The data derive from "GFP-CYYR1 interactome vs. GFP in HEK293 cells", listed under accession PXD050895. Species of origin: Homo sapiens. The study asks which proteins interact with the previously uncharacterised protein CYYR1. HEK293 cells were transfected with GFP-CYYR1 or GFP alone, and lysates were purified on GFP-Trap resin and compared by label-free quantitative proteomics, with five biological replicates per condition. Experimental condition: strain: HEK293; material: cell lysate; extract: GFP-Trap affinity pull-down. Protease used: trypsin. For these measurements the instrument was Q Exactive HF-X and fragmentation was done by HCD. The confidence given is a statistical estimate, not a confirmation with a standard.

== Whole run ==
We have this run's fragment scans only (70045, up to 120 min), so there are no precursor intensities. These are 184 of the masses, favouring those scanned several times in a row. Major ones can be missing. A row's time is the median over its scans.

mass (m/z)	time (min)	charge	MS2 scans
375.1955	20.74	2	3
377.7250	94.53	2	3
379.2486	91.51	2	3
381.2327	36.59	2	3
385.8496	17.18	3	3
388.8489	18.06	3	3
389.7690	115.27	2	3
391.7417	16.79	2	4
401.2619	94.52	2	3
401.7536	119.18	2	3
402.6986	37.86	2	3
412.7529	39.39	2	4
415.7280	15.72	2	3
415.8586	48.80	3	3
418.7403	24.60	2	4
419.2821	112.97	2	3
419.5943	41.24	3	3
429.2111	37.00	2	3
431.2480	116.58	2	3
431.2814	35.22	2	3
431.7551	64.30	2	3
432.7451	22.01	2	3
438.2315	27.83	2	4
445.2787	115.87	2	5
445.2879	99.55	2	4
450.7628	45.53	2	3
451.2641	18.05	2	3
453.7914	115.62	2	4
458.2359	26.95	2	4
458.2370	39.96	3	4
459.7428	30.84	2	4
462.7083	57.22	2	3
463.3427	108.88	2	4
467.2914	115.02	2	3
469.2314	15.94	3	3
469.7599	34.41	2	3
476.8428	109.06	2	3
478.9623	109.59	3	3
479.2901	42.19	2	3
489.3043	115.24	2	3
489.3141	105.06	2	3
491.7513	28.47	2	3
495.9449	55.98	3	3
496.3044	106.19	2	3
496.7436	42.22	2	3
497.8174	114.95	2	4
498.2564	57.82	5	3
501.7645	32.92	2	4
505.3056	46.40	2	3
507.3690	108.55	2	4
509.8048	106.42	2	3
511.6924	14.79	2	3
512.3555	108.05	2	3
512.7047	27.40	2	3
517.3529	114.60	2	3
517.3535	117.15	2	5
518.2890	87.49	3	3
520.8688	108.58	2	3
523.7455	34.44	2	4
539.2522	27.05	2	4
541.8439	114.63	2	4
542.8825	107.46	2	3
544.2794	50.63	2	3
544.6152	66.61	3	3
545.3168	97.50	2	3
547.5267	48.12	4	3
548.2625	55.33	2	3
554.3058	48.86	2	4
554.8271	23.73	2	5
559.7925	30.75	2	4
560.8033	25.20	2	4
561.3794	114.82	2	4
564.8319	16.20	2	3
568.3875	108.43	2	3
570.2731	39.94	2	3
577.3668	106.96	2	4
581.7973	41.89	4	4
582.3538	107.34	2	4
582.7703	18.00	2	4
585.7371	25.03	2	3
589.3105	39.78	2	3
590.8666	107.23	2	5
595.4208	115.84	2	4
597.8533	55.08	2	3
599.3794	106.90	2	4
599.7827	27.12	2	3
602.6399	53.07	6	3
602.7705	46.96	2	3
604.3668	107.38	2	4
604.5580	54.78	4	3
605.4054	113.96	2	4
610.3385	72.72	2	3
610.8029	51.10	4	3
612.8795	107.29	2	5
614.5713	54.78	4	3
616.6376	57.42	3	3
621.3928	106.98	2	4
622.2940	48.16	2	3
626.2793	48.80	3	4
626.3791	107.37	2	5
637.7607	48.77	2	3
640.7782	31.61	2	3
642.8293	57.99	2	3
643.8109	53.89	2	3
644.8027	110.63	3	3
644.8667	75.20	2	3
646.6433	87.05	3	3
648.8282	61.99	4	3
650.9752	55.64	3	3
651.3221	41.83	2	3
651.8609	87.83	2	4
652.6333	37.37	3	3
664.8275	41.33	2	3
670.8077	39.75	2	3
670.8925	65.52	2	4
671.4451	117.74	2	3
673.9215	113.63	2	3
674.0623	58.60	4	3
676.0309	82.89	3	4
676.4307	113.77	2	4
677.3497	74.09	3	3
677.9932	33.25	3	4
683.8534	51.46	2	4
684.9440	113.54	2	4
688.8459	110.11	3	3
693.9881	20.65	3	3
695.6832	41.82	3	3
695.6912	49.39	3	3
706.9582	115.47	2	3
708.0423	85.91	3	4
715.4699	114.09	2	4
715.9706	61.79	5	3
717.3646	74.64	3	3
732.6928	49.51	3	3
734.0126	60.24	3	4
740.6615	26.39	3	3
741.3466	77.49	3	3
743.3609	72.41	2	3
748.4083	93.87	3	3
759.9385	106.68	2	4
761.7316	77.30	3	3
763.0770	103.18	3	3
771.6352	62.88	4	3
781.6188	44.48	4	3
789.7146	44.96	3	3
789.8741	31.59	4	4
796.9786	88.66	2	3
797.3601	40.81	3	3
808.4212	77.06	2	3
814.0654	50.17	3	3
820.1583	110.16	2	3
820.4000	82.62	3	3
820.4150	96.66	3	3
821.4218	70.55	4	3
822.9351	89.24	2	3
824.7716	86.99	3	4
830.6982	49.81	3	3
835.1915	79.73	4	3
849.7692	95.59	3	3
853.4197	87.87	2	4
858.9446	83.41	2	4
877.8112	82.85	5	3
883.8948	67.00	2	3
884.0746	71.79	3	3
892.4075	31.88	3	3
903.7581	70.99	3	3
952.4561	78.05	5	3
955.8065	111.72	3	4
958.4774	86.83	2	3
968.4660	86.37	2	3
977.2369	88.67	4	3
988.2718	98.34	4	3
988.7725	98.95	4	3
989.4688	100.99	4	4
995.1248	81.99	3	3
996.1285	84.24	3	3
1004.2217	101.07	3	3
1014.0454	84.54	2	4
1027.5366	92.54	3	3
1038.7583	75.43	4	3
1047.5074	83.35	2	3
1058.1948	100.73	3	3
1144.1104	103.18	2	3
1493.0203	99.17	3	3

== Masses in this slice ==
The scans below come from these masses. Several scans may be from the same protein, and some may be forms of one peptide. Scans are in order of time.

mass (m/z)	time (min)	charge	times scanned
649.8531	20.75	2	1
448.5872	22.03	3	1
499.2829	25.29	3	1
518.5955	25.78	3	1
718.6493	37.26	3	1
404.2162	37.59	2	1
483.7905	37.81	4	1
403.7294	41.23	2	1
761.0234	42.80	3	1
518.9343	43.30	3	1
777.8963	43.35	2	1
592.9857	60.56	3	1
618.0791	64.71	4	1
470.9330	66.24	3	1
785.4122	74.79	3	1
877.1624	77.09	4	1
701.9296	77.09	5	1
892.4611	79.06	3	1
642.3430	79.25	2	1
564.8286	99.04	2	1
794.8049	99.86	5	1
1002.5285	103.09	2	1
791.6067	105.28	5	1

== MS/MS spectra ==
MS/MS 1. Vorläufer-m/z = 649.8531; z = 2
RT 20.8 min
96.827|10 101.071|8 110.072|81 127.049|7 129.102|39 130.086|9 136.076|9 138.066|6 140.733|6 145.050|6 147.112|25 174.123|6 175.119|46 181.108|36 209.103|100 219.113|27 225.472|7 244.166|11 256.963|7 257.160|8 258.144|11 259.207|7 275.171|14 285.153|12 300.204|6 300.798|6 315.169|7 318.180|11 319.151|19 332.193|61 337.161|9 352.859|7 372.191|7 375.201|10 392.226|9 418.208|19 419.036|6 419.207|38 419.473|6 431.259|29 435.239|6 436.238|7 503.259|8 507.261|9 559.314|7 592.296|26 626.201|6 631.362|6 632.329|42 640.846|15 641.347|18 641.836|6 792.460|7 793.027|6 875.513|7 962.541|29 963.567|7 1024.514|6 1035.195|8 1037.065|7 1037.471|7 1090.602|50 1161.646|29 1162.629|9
Match: HAQSGTIMAVKR
Probability correct: 90%
Alternatives: none found
Marked peaks: 101.071 is Imm-Q, 110.072 is Imm-H, 175.119 is y1, 181.108 is a2, 209.103 is b2, 319.151 is b3-H2O, 337.161 is b3, 640.846 is precursor-H2O++, 641.347 is precursor-NH3++, 875.513 is y8, 962.541 is y9, 1090.602 is y10, 1161.646 is y11

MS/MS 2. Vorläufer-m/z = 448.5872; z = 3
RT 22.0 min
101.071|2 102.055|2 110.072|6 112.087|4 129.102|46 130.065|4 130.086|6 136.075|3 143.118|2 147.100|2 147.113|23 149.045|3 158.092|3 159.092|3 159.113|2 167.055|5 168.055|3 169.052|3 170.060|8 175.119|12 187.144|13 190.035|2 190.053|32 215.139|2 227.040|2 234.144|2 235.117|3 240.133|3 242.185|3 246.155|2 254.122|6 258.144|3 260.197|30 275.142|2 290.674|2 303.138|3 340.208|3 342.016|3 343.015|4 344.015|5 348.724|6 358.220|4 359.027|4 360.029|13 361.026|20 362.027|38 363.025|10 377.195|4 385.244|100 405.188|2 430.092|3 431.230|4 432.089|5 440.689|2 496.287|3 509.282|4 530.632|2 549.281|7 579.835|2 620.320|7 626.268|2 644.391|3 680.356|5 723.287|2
Match: KEKPAAVATAMAR
Probability correct: 90%
Alternatives: none found
Marked peaks: 102.055 is Imm-E, 112.087 is Imm-R-NH3, 158.092 is y1-NH3, 175.119 is y1, 240.133 is b2-H2O, 246.155 is y2, 258.144 is b2, 275.142 is y5++, 377.195 is y3, 431.230 is y9++, 549.281 is y5, 620.320 is y6

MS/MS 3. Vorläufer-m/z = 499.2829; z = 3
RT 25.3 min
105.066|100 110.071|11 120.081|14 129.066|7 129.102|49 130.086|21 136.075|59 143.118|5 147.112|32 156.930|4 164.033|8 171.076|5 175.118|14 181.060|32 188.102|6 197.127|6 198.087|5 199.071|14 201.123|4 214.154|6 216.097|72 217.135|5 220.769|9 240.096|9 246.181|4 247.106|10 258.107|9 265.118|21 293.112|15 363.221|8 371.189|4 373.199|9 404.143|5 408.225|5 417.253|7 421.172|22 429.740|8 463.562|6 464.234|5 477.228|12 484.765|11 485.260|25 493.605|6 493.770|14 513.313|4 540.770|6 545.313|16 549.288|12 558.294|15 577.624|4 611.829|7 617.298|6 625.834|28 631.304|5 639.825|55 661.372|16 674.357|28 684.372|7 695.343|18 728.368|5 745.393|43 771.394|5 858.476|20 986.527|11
Match: RVSAVEEVRSHVK
Probability correct: 90%
Alternatives: none found
Marked peaks: 110.071 is Imm-H, 120.081 is b2-NH3++, 129.102 is y1-H2O, 130.086 is y1-NH3, 147.112 is y1, 246.181 is y2, 363.221 is y6++, 493.605 is precursor-NH3+++, 513.313 is b5, 611.829 is y11-H2O++, 625.834 is b11++, 771.394 is b7
Apparently also in the isolation window: SQYEQLAEQNRK (3+), giving 216.097 is b2, 417.253 is y3, 545.313 is y4, 674.357 is y5, 745.393 is y6, 858.476 is y7

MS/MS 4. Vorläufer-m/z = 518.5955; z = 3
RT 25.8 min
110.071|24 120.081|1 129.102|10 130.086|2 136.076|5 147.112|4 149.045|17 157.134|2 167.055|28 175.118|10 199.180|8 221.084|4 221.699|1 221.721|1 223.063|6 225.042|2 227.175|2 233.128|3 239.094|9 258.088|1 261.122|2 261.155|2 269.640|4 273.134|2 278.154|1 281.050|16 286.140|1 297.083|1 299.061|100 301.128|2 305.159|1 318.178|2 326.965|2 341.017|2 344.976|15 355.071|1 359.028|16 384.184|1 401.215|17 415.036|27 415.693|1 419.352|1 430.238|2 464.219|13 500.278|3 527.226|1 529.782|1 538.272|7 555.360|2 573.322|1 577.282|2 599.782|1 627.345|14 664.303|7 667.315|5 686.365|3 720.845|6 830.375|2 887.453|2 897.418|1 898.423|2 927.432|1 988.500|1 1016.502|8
Match: LIERDPYEHPER
Probability correct: 99%
Alternatives: none found
Marked peaks: 110.071 is Imm-H, 136.076 is Imm-Y, 175.118 is y1, 199.180 is a2, 227.175 is b2, 269.640 is y4++, 384.184 is y3-NH3, 401.215 is y3, 415.693 is y6++, 464.219 is y7++, 527.226 is int(PYEH), 538.272 is y4, 577.282 is b9++, 599.782 is y9++, 627.345 is b5, 664.303 is y10++, 667.315 is y5, 720.845 is y11++, 830.375 is y6, 887.453 is b7, 927.432 is y7, 1016.502 is b8

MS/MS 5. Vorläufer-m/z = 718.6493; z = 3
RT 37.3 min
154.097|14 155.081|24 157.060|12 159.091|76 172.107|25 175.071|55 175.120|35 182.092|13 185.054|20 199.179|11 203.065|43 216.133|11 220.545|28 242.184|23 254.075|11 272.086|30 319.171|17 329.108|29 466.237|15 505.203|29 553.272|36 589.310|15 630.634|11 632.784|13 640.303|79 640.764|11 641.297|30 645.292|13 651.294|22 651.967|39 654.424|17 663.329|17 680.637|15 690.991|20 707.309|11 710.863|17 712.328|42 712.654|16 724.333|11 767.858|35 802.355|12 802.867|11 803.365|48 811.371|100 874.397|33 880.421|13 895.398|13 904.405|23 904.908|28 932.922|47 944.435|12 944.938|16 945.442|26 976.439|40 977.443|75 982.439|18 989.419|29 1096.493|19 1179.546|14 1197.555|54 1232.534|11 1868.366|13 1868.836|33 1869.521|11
Match: DSSGWSSSKDKDAYSSFGSR
Probability correct: 99%
Alternatives: none found
Marked peaks: 159.091 is Imm-W, 175.071 is a2, 175.120 is y1, 185.054 is b2-H2O, 203.065 is b2, 216.133 is int(SK), 272.086 is b3-H2O, 319.171 is y3, 329.108 is b4-H2O, 466.237 is y4, 553.272 is y5, 640.303 is y6, 640.764 is b12++, 651.294 is y18+++, 712.654 is precursor-H2O+++, 724.333 is y13++, 767.858 is y14++, 802.355 is y15-H2O++, 802.867 is y15-NH3++, 803.365 is y7, 811.371 is y15++, 874.397 is y8, 895.398 is y16-H2O++, 904.405 is y16++, 904.908 is y16++ M+1, 932.922 is y17++, 976.439 is y18++, 989.419 is y9, 1232.534 is y11

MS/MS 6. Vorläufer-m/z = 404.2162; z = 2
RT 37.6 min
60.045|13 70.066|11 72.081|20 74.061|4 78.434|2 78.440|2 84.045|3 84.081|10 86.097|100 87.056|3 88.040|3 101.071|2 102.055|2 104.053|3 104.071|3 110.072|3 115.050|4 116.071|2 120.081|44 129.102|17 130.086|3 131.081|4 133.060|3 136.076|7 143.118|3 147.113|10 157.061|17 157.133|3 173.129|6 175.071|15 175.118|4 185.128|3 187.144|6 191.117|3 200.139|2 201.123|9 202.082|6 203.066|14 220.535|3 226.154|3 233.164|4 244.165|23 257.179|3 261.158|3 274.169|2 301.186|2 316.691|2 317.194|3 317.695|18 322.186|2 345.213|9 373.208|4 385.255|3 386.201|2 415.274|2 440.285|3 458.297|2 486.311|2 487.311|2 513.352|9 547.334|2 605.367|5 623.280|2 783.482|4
Match: SDFLTPK
Probability correct: 99%
Alternatives: none found
Marked peaks: 60.045 is a1, 70.066 is Imm-P, 74.061 is Imm-T, 84.081 is Imm-K-NH3, 86.097 is Imm-L/I, 88.040 is Imm-D, 120.081 is Imm-F, 129.102 is y1-H2O, 130.086 is y1-NH3, 147.113 is y1, 175.071 is a2, 203.066 is b2, 226.154 is y2-H2O, 233.164 is int(FL-CO), 244.165 is y2, 261.158 is int(FL), 345.213 is y3, 440.285 is y4-H2O, 458.297 is y4, 605.367 is y5

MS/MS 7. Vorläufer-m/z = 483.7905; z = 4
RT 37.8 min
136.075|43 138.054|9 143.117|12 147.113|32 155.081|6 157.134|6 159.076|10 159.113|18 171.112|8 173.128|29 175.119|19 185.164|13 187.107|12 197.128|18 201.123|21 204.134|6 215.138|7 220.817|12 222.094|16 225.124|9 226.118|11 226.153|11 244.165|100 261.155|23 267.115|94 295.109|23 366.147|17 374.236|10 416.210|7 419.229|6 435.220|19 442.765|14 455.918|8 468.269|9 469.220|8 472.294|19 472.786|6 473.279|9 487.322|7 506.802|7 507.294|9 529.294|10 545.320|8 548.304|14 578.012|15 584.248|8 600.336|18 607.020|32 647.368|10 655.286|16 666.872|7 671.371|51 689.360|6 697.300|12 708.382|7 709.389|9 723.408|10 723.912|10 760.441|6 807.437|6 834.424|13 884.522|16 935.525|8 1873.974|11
Match: LSVIHRDVKPSNVLINK
Probability correct: 99%
Alternatives: none found
Marked peaks: 147.113 is y1, 173.128 is a2, 201.123 is b2, 244.165 is y4++, 261.155 is y2, 374.236 is y3, 442.765 is y8++, 487.322 is y4, 507.294 is y13+++, 578.012 is y15+++, 607.020 is y16+++, 723.408 is b13++, 723.912 is b13++ M+1, 760.441 is y13++, 884.522 is y8
Apparently also in the isolation window: MYAALGDPK (2+), giving 295.109 is b2, 366.147 is b3, 416.210 is y4, 529.294 is y5, 600.336 is y6, 671.371 is y7

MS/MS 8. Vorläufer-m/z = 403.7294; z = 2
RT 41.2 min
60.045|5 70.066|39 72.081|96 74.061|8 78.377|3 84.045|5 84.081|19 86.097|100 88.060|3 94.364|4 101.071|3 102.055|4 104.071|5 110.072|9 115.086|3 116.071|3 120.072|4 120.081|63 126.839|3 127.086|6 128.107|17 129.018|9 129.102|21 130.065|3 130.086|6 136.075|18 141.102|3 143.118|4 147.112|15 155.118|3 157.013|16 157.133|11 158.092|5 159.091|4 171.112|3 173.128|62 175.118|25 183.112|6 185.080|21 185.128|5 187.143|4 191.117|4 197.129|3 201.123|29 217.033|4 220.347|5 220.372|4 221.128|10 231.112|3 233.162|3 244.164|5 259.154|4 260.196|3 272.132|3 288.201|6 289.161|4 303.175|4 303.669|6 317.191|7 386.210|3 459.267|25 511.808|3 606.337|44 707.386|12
Match: VTFGLNR
Probability correct: 95%
Alternatives: none found
Marked peaks: 72.081 is Imm-V, 74.061 is Imm-T, 86.097 is Imm-L/I, 120.081 is Imm-F, 143.118 is int(GL-CO), 158.092 is y1-NH3, 171.112 is int(GL), 173.128 is a2, 175.118 is y1, 183.112 is b2-H2O, 201.123 is b2, 272.132 is y2-NH3, 289.161 is y2, 303.669 is y5++, 459.267 is y4, 606.337 is y5, 707.386 is y6

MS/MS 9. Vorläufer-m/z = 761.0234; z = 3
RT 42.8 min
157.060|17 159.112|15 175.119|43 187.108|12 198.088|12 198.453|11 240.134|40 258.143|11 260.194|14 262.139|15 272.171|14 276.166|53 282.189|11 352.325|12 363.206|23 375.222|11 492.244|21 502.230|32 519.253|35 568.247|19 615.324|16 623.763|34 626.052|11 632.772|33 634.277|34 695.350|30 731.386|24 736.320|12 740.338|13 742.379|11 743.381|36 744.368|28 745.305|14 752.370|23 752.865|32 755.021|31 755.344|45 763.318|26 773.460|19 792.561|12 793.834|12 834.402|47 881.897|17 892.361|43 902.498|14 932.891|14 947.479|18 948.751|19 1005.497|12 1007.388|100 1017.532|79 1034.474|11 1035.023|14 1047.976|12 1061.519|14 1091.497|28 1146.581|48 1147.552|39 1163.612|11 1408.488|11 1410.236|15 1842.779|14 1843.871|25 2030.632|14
Match: VSAIRFVEDEKDEEDNETR
Probability correct: 99%
Alternatives: none found
Marked peaks: 159.112 is a2, 175.119 is y1, 187.108 is b2, 240.134 is b3-H2O, 258.143 is b3, 276.166 is y2, 502.230 is y4-NH3, 519.253 is y4, 568.247 is y9++, 623.763 is y10-H2O++, 632.772 is y10++, 634.277 is y5, 695.350 is b12++, 745.305 is y6-H2O, 755.021 is precursor-H2O+++, 755.344 is precursor-NH3+++, 763.318 is y6, 773.460 is b7, 881.897 is b15++, 892.361 is y7, 902.498 is b8, 1007.388 is y8, 1017.532 is b9, 1047.976 is y17++, 1091.497 is y18++, 1146.581 is b10

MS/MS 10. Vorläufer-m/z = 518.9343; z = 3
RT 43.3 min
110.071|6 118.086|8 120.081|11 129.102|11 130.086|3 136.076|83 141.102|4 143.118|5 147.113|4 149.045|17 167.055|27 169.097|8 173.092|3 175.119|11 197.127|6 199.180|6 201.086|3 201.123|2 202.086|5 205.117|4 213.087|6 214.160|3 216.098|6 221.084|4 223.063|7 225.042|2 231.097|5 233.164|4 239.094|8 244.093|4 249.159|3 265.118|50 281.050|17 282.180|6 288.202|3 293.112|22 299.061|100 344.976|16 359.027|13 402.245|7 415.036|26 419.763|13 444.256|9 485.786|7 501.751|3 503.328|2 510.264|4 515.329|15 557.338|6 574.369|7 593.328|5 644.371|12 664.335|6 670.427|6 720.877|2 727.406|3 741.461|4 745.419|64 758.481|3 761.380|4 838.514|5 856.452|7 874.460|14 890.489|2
Match: NEVNHAIDRVTTSV
Probability correct: 90%
Alternatives: none found
Marked peaks: 110.071 is Imm-H, 118.086 is y1, 205.117 is y2, 216.098 is a2, 244.093 is b2, 644.371 is y6-H2O, 720.877 is y13++, 890.489 is y8
Apparently also in the isolation window: AEPAIIPATR (2+), giving 175.119 is y1, 201.086 is b2, 444.256 is y4, 557.338 is y5, 670.427 is y6, 741.461 is y7, 838.514 is y8

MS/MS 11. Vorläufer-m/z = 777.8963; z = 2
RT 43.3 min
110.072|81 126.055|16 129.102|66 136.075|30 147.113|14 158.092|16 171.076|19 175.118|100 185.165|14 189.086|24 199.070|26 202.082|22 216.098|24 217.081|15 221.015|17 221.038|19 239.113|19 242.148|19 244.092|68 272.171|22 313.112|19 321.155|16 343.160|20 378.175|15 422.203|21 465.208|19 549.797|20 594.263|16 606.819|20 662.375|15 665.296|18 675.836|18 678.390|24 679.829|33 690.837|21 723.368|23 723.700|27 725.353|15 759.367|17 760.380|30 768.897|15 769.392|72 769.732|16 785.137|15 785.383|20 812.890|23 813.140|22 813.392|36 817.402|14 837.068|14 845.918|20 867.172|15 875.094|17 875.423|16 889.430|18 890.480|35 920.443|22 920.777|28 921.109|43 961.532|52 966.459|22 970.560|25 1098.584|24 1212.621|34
Match: NEVNHAIDRVTTSV
Probability correct: 99%
Alternatives: none found
Marked peaks: 110.072 is Imm-H, 216.098 is a2, 244.092 is b2, 343.160 is b3, 549.797 is y10++, 594.263 is b5, 606.819 is y11++, 662.375 is y6, 665.296 is b6, 675.836 is b12++, 760.380 is b7-H2O, 768.897 is precursor-H2O++, 769.392 is precursor-NH3++, 890.480 is y8, 961.532 is y9, 1098.584 is y10, 1212.621 is y11

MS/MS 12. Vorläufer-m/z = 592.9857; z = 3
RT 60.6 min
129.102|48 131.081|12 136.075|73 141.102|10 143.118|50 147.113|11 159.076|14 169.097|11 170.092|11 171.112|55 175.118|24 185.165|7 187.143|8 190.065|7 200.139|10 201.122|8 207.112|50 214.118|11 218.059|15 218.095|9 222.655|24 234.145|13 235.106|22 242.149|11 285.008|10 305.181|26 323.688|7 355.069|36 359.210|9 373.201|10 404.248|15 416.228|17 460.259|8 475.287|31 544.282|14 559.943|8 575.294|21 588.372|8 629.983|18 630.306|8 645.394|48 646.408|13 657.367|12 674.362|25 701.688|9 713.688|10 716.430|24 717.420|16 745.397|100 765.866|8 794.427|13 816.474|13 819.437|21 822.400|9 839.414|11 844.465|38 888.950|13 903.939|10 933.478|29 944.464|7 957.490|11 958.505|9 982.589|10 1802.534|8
Match: FGRVDVAVNCAGIAVASK
Probability correct: 99%
Alternatives: none found
Marked peaks: 129.102 is y1-H2O, 147.113 is y1, 234.145 is y2, 242.149 is int(AGI), 305.181 is y3, 373.201 is b7++, 404.248 is y4, 460.259 is b4, 475.287 is y5, 575.294 is b5, 588.372 is y6, 645.394 is y7, 674.362 is b6, 716.430 is y8, 745.397 is b7, 816.474 is a8, 819.437 is y9, 844.465 is b8, 933.478 is y10, 958.505 is b9
Apparently also in the isolation window: AVVPAKYLDEDTIYHLQPSGR (4+), giving 171.112 is b2, 175.118 is y1, 544.282 is y5, 657.367 is y6, 794.427 is y7, 957.490 is y8

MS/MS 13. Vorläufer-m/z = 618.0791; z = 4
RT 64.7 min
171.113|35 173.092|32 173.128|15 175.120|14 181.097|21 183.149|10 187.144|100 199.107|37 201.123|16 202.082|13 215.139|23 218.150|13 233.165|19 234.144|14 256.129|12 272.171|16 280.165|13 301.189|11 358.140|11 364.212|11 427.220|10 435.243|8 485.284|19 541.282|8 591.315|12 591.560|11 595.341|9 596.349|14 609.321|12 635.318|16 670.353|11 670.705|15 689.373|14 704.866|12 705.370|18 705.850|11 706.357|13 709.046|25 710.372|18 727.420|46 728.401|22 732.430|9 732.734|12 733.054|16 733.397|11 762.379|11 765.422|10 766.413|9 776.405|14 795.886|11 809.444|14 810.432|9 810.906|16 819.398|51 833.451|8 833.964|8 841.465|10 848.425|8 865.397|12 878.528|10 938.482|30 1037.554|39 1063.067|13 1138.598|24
Match: ATTADGSSILDRAVIEHNLLSASK
Probability correct: 90%
Alternatives: none found
Marked peaks: 173.092 is b2, 234.144 is y2, 256.129 is b3-H2O, 435.243 is y8++, 670.705 is y19+++, 709.046 is y20+++, 732.430 is y7, 732.734 is y21+++, 766.413 is y22+++, 1063.067 is y20++

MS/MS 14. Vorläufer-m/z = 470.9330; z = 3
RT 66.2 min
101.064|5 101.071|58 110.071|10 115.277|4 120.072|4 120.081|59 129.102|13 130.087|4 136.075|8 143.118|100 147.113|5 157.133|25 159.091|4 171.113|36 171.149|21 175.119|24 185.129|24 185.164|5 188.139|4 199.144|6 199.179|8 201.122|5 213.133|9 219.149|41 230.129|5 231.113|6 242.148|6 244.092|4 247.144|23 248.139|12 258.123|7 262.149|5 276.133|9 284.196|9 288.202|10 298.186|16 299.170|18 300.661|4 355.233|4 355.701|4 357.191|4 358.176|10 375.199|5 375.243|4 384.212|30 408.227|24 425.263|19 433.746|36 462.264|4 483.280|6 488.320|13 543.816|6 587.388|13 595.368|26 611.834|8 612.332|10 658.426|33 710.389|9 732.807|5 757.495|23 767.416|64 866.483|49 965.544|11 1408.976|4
Match: GLQFVVGDGLHLR
Probability correct: 99%
Alternatives: none found
Marked peaks: 101.071 is Imm-Q, 110.071 is Imm-H, 120.081 is Imm-F, 143.118 is a2, 171.113 is b2, 171.149 is int(VV-CO), 175.119 is y1, 199.144 is int(VV), 213.133 is y3++, 219.149 is int(FV-CO), 242.148 is int(LQ), 247.144 is int(FV), 248.139 is int(QF-CO), 276.133 is int(QF), 288.202 is y2, 298.186 is y5++, 299.170 is b3, 355.701 is y6++, 384.212 is y7++, 425.263 is y3, 433.746 is y8++, 483.280 is y9++, 595.368 is y5, 611.834 is y11-H2O++, 612.332 is y11-NH3++, 710.389 is y6, 767.416 is y7, 866.483 is y8, 965.544 is y9
Apparently also in the isolation window: ALVAVLLSR (2+), giving 185.129 is b2, 262.149 is y2, 284.196 is b3, 355.233 is b4, 488.320 is y4, 587.388 is y5, 658.426 is y6, 757.495 is y7

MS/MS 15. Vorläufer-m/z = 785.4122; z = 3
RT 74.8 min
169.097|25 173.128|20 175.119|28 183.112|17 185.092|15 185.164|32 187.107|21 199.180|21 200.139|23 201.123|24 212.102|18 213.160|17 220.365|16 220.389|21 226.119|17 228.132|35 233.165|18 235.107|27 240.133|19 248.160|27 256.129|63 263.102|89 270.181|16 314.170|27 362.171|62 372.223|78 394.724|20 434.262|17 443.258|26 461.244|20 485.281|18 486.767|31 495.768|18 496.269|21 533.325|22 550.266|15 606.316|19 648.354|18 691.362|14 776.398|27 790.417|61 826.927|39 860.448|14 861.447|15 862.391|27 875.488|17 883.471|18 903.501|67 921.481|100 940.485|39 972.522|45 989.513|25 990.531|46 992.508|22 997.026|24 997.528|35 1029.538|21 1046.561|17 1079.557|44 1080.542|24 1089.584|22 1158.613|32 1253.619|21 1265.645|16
Match: FDVINLAAEKTYNNLDVSVTK
Probability correct: 99%
Alternatives: none found
Marked peaks: 235.107 is a2, 248.160 is y2, 263.102 is b2, 362.171 is b3, 372.223 is y7-H2O++, 434.262 is y4, 533.325 is y5, 648.354 is y6, 691.362 is y12++, 826.927 is y15++, 875.488 is y8, 883.471 is y16++, 940.485 is y17++, 989.513 is y9, 997.026 is y18++, 997.528 is y18++ M+1, 1046.561 is y19++, 1253.619 is y11

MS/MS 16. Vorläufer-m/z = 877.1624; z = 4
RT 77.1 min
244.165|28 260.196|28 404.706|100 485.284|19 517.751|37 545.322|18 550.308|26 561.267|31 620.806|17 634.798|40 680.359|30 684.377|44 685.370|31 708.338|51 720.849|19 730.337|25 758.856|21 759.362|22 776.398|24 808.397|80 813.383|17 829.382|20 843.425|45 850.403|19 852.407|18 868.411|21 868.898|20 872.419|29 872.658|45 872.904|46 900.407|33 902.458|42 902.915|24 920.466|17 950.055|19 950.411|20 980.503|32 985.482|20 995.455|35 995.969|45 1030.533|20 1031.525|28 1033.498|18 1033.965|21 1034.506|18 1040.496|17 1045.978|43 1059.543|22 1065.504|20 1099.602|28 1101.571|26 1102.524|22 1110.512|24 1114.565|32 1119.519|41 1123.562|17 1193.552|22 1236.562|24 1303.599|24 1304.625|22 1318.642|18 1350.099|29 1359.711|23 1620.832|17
Match: KRQHEEPESFFTWFTDHSDAGADELGEVIK
Probability correct: 90%
Alternatives: none found
Marked peaks: 260.196 is y2, 404.706 is b6++, 517.751 is b8++, 545.322 is y5, 550.308 is b4, 561.267 is b9++, 634.798 is b10++, 708.338 is b11++, 720.849 is y14++, 758.856 is b12++, 759.362 is b12++ M+1, 808.397 is b6, 872.658 is precursor-H2O++++, 872.904 is precursor-NH3++++, 995.455 is y18++, 1030.533 is y10, 1034.506 is b8, 1045.978 is y19++, 1101.571 is y11, 1110.512 is y20-H2O++, 1119.519 is y20++, 1236.562 is y22++

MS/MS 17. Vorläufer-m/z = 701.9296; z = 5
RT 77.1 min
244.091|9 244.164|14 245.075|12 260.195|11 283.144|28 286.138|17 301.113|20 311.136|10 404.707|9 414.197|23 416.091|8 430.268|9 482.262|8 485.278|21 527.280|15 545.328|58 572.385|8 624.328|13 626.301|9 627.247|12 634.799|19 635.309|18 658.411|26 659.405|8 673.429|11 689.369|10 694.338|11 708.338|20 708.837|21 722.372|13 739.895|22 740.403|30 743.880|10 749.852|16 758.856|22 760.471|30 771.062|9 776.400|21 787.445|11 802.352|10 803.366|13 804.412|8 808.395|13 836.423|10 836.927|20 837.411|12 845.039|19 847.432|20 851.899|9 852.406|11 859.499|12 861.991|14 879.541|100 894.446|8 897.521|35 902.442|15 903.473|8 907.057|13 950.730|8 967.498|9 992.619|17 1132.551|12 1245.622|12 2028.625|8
The same neutral mass as scan 16, at another charge and at about the same time. The peaks in common include scan 16's b6, b6++, b10++, b11++, b12++, y2 and y5.
Match: KRQHEEPESFFTWFTDHSDAGADELGEVIK
Probability correct: 90%
Alternatives: none found
Marked peaks: 244.091 is int(DAG), 260.195 is y2, 286.138 is int(GEV), 404.707 is b6++, 545.328 is y5, 634.799 is b10++, 658.411 is y6, 708.338 is b11++, 708.837 is b11++ M+1, 749.852 is b12-H2O++, 758.856 is b12++, 787.445 is y7, 802.352 is b19+++, 808.395 is b6, 845.039 is b21+++, 851.899 is b13++, 852.406 is b13++ M+1, 907.057 is b23+++

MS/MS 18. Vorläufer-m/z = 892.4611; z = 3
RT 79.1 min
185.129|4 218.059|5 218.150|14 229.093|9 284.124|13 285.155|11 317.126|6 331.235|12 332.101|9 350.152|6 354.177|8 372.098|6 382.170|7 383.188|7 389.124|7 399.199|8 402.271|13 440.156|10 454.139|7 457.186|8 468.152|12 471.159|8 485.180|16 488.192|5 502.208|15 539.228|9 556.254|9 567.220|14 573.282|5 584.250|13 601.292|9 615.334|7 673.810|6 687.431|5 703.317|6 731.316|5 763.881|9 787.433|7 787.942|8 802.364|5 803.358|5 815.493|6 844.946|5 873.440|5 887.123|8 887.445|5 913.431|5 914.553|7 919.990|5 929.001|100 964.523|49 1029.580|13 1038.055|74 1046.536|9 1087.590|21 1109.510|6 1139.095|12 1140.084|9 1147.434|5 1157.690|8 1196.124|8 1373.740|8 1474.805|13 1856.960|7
Match: LGNNCVFAPADVTSEKDVQTALALAK
Probability correct: 99%
Alternatives: none found
Marked peaks: 185.129 is int(AL), 218.059 is int(NC), 218.150 is y2, 229.093 is int(NN), 284.124 is int(PAD), 285.155 is b3, 317.126 is int(NCV), 331.235 is y3, 332.101 is int(NNC), 350.152 is int(CVF), 382.170 is b4-NH3, 389.124 is int(GNNC), 399.199 is b4, 402.271 is y4, 485.180 is b5-NH3, 502.208 is b5, 584.250 is b6-NH3, 687.431 is y7, 731.316 is b7-NH3, 787.433 is y15++, 787.942 is y15++ M+1, 802.364 is b8-NH3, 815.493 is y8, 844.946 is y16++, 914.553 is y9, 919.990 is y18-H2O++, 929.001 is y18++, 964.523 is y19++, 1029.580 is y10, 1038.055 is y20++, 1087.590 is y21++, 1139.095 is y22++, 1157.690 is y11, 1196.124 is y23++, 1373.740 is y13, 1474.805 is y14

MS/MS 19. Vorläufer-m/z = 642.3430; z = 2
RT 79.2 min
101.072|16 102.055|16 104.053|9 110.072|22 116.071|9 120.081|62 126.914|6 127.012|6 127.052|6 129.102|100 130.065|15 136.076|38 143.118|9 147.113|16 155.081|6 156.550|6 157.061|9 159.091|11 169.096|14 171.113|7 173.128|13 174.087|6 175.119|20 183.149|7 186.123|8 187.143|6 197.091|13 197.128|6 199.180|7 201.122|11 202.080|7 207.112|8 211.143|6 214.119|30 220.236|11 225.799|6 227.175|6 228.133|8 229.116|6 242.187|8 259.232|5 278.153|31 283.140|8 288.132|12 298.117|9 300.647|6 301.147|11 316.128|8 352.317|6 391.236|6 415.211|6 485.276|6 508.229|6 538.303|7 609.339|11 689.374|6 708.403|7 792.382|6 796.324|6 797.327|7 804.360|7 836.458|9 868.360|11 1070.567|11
Match: VNSFQVAFLKM
Probability correct: 99%
Alternatives: none found
Marked peaks: 101.072 is Imm-Q, 104.053 is Imm-M, 120.081 is Imm-F, 186.123 is a2, 197.091 is b2-NH3, 214.119 is b2, 278.153 is y2, 283.140 is b3-H2O, 301.147 is b3, 391.236 is y3, 538.303 is y4, 609.339 is y5, 708.403 is y6, 836.458 is y7, 1070.567 is y9

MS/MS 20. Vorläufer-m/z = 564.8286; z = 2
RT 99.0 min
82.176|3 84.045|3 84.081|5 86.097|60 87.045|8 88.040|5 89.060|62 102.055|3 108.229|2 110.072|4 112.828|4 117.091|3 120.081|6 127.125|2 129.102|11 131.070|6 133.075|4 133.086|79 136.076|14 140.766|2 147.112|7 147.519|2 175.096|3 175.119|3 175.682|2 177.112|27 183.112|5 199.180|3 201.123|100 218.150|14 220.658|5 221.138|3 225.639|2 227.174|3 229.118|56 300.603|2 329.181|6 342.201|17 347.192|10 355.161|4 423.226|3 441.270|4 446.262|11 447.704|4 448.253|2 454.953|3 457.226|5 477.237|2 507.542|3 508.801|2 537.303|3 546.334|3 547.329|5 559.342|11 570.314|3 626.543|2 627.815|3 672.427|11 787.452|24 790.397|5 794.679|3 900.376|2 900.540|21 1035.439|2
Match: DLLDLLVEAK
Probability correct: 99%
Alternatives: none found
Marked peaks: 84.045 is Imm-E-H2O, 84.081 is Imm-K-NH3, 86.097 is Imm-L/I, 88.040 is a1, 102.055 is Imm-E, 129.102 is y1-H2O, 147.112 is y1, 199.180 is int(LL-CO), 201.123 is a2, 218.150 is y2, 227.174 is int(LL), 229.118 is b2, 329.181 is y3-H2O, 342.201 is b3, 347.192 is y3, 441.270 is int(DLLV), 446.262 is y4, 457.226 is b4, 559.342 is y5, 570.314 is b5, 672.427 is y6, 787.452 is y7, 900.540 is y8

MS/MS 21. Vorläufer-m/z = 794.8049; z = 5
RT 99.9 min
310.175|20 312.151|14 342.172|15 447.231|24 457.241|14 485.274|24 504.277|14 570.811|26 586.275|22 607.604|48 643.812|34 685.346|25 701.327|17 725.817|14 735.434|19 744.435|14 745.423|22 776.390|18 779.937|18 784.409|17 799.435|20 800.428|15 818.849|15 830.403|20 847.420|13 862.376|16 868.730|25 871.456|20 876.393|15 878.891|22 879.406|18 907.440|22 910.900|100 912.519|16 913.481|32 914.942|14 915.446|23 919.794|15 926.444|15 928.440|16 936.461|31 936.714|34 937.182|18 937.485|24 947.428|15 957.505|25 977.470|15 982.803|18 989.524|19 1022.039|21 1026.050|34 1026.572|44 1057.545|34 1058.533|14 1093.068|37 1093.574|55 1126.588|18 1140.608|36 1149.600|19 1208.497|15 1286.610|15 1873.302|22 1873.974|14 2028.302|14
Match: NINITKDLLDLLVEAKQEVPSWLENM(+15.99)AYEHHYK
Probability correct: 90%
Alternatives: none found
Marked peaks: 310.175 is y2, 342.172 is b3, 447.231 is y3, 570.811 is b10++, 607.604 is y14+++, 725.817 is y11++, 799.435 is b7, 818.849 is y12++, 862.376 is y13++, 868.730 is y21+++, 876.393 is y6, 910.900 is y14++, 912.519 is b8, 947.428 is y7, 1026.050 is b18++, 1140.608 is b10, 1208.497 is y9

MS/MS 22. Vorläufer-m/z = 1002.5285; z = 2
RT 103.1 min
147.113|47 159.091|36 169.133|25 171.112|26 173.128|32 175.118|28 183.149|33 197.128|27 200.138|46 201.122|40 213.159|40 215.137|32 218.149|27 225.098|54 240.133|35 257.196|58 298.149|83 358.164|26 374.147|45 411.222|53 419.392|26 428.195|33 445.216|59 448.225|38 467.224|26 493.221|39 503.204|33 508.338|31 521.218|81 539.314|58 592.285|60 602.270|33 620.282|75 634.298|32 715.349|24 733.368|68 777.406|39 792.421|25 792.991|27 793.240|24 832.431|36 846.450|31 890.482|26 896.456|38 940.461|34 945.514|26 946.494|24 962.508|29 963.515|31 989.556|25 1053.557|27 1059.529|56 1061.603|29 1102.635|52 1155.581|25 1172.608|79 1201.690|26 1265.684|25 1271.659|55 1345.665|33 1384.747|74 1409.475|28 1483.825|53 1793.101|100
Match: GMGGAFVLVLYDEIKKYT
Probability correct: 99%
Alternatives: none found
Marked peaks: 374.147 is b5, 411.222 is y3, 493.221 is a6, 503.204 is b6-H2O, 521.218 is b6, 539.314 is y4, 592.285 is a7, 602.270 is b7-H2O, 620.282 is b7, 715.349 is b8-H2O, 733.368 is b8, 832.431 is b9, 896.456 is y7, 945.514 is b10, 1059.529 is y8, 1155.581 is y9-NH3, 1172.608 is y9, 1271.659 is y10, 1384.747 is y11, 1483.825 is y12

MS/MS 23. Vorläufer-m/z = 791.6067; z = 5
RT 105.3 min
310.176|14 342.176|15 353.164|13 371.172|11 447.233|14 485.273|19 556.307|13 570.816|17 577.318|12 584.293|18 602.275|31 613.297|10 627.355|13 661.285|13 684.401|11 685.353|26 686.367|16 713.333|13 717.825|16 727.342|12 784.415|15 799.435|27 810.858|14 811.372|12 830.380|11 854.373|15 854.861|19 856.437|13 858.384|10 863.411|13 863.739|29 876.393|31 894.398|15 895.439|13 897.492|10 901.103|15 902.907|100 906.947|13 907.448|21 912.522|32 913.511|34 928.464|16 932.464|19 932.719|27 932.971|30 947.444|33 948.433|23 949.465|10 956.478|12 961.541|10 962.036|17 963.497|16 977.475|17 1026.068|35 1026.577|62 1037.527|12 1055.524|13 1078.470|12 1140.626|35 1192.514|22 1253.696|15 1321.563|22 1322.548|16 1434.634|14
Against scan 21, the neutral mass is about 15.99 Da lighter. Recurring here: scan 21's b8, b10, b10++, b18++, y2, y3, y6 and y7. Shifted by that mass, divided by the ion's charge: scan 21's y9 to 1192.514, y11++ to 717.825, y12++ to 810.858, y13++ to 854.373, y14++ to 902.907.
Match: NINITKDLLDLLVEAKQEVPSWLENMAYEHHYK
Probability correct: 99%
Alternatives: none found
Marked peaks: 310.176 is y2, 342.176 is b3, 371.172 is int(PSW), 447.233 is y3, 485.273 is int(KQEV), 556.307 is b5, 570.816 is b10++, 584.293 is y4, 602.275 is y14+++, 613.297 is int(PSWLE), 627.355 is b11++, 661.285 is y10++, 684.401 is b6, 713.333 is y5, 717.825 is y11++, 727.342 is int(PSWLEN), 799.435 is b7, 810.858 is y12++, 830.380 is y20+++, 854.373 is y13++, 858.384 is y6-H2O, 863.411 is y21+++, 863.739 is y21+++ M+1, 876.393 is y6, 894.398 is y14-NH3++, 901.103 is y22+++, 902.907 is y14++, 912.522 is b8, 947.444 is y7, 961.541 is b17++, 962.036 is b17++ M+1, 1026.068 is b18++, 1026.577 is b18++ M+1, 1078.470 is y8, 1140.626 is b10, 1192.514 is y9, 1253.696 is b11, 1321.563 is y10, 1434.634 is y11

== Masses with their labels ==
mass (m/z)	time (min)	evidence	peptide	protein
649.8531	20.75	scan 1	HAQSGTIMAVKR	MAP2K3
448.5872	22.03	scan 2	KEKPAAVATAMAR	FANCI
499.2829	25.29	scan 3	RVSAVEEVRSHVK	GGA2
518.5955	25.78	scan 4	LIERDPYEHPER	PTPN23
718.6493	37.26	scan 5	DSSGWSSSKDKDAYSSFGSR	DDX3X
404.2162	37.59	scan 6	SDFLTPK	KIN
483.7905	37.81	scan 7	LSVIHRDVKPSNVLINK	MAP2K3
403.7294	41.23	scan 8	VTFGLNR	RRP1B
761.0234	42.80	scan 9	VSAIRFVEDEKDEEDNETR	LRRC1
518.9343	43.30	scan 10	NEVNHAIDRVTTSV	LRRC1
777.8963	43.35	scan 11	NEVNHAIDRVTTSV	LRRC1
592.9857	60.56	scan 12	FGRVDVAVNCAGIAVASK	HSD17B10
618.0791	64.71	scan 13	ATTADGSSILDRAVIEHNLLSASK	COPS4
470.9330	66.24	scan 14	GLQFVVGDGLHLR	UBE3D
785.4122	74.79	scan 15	FDVINLAAEKTYNNLDVSVTK	PRKAG1
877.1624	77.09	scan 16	KRQHEEPESFFTWFTDHSDAGADELGEVIK	SET
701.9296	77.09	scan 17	KRQHEEPESFFTWFTDHSDAGADELGEVIK	SET
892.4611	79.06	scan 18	LGNNCVFAPADVTSEKDVQTALALAK	HSD17B10
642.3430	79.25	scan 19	VNSFQVAFLKM	UBE3D
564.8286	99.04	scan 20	DLLDLLVEAK	DDX3X (or a close relative)
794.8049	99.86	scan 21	NINITKDLLDLLVEAKQEVPSWLENM(+15.99)AYEHHYK	DDX3X
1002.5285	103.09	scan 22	GMGGAFVLVLYDEIKKYT	SLC25A5
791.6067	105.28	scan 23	NINITKDLLDLLVEAKQEVPSWLENMAYEHHYK	DDX3X

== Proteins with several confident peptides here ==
- Scans 1 and 7: 2 peptides of Dual specificity mitogen-activated protein kinase kinase 3 (MAP2K3, P46734). These scans cover residues 83-94 and 184-200 of its 347 residues.
- Scans 5, 20, 21 and 23: 3 peptides of ATP-dependent RNA helicase DDX3X (DDX3X, O00571). These scans cover residues 56-75 and 549-581 of its 662 residues. 1 of the peptides could also come from a close relative.
- Scans 9, 10 and 11: 2 peptides of Leucine-rich repeat-containing protein 1 (LRRC1, Q9BTT6). These scans cover residues 455-473 and 511-524 of its 524 residues.
- Scans 12 and 18: 2 peptides of 3-hydroxyacyl-CoA dehydrogenase type-2 (HSD17B10, Q99714). These scans cover residues 54-79 and 82-99 of its 261 residues.
- Scans 14 and 19: 2 peptides of E3 ubiquitin-protein ligase E3D (UBE3D, Q7Z6J8). These scans cover residues 70-82 and 379-389 of its 389 residues.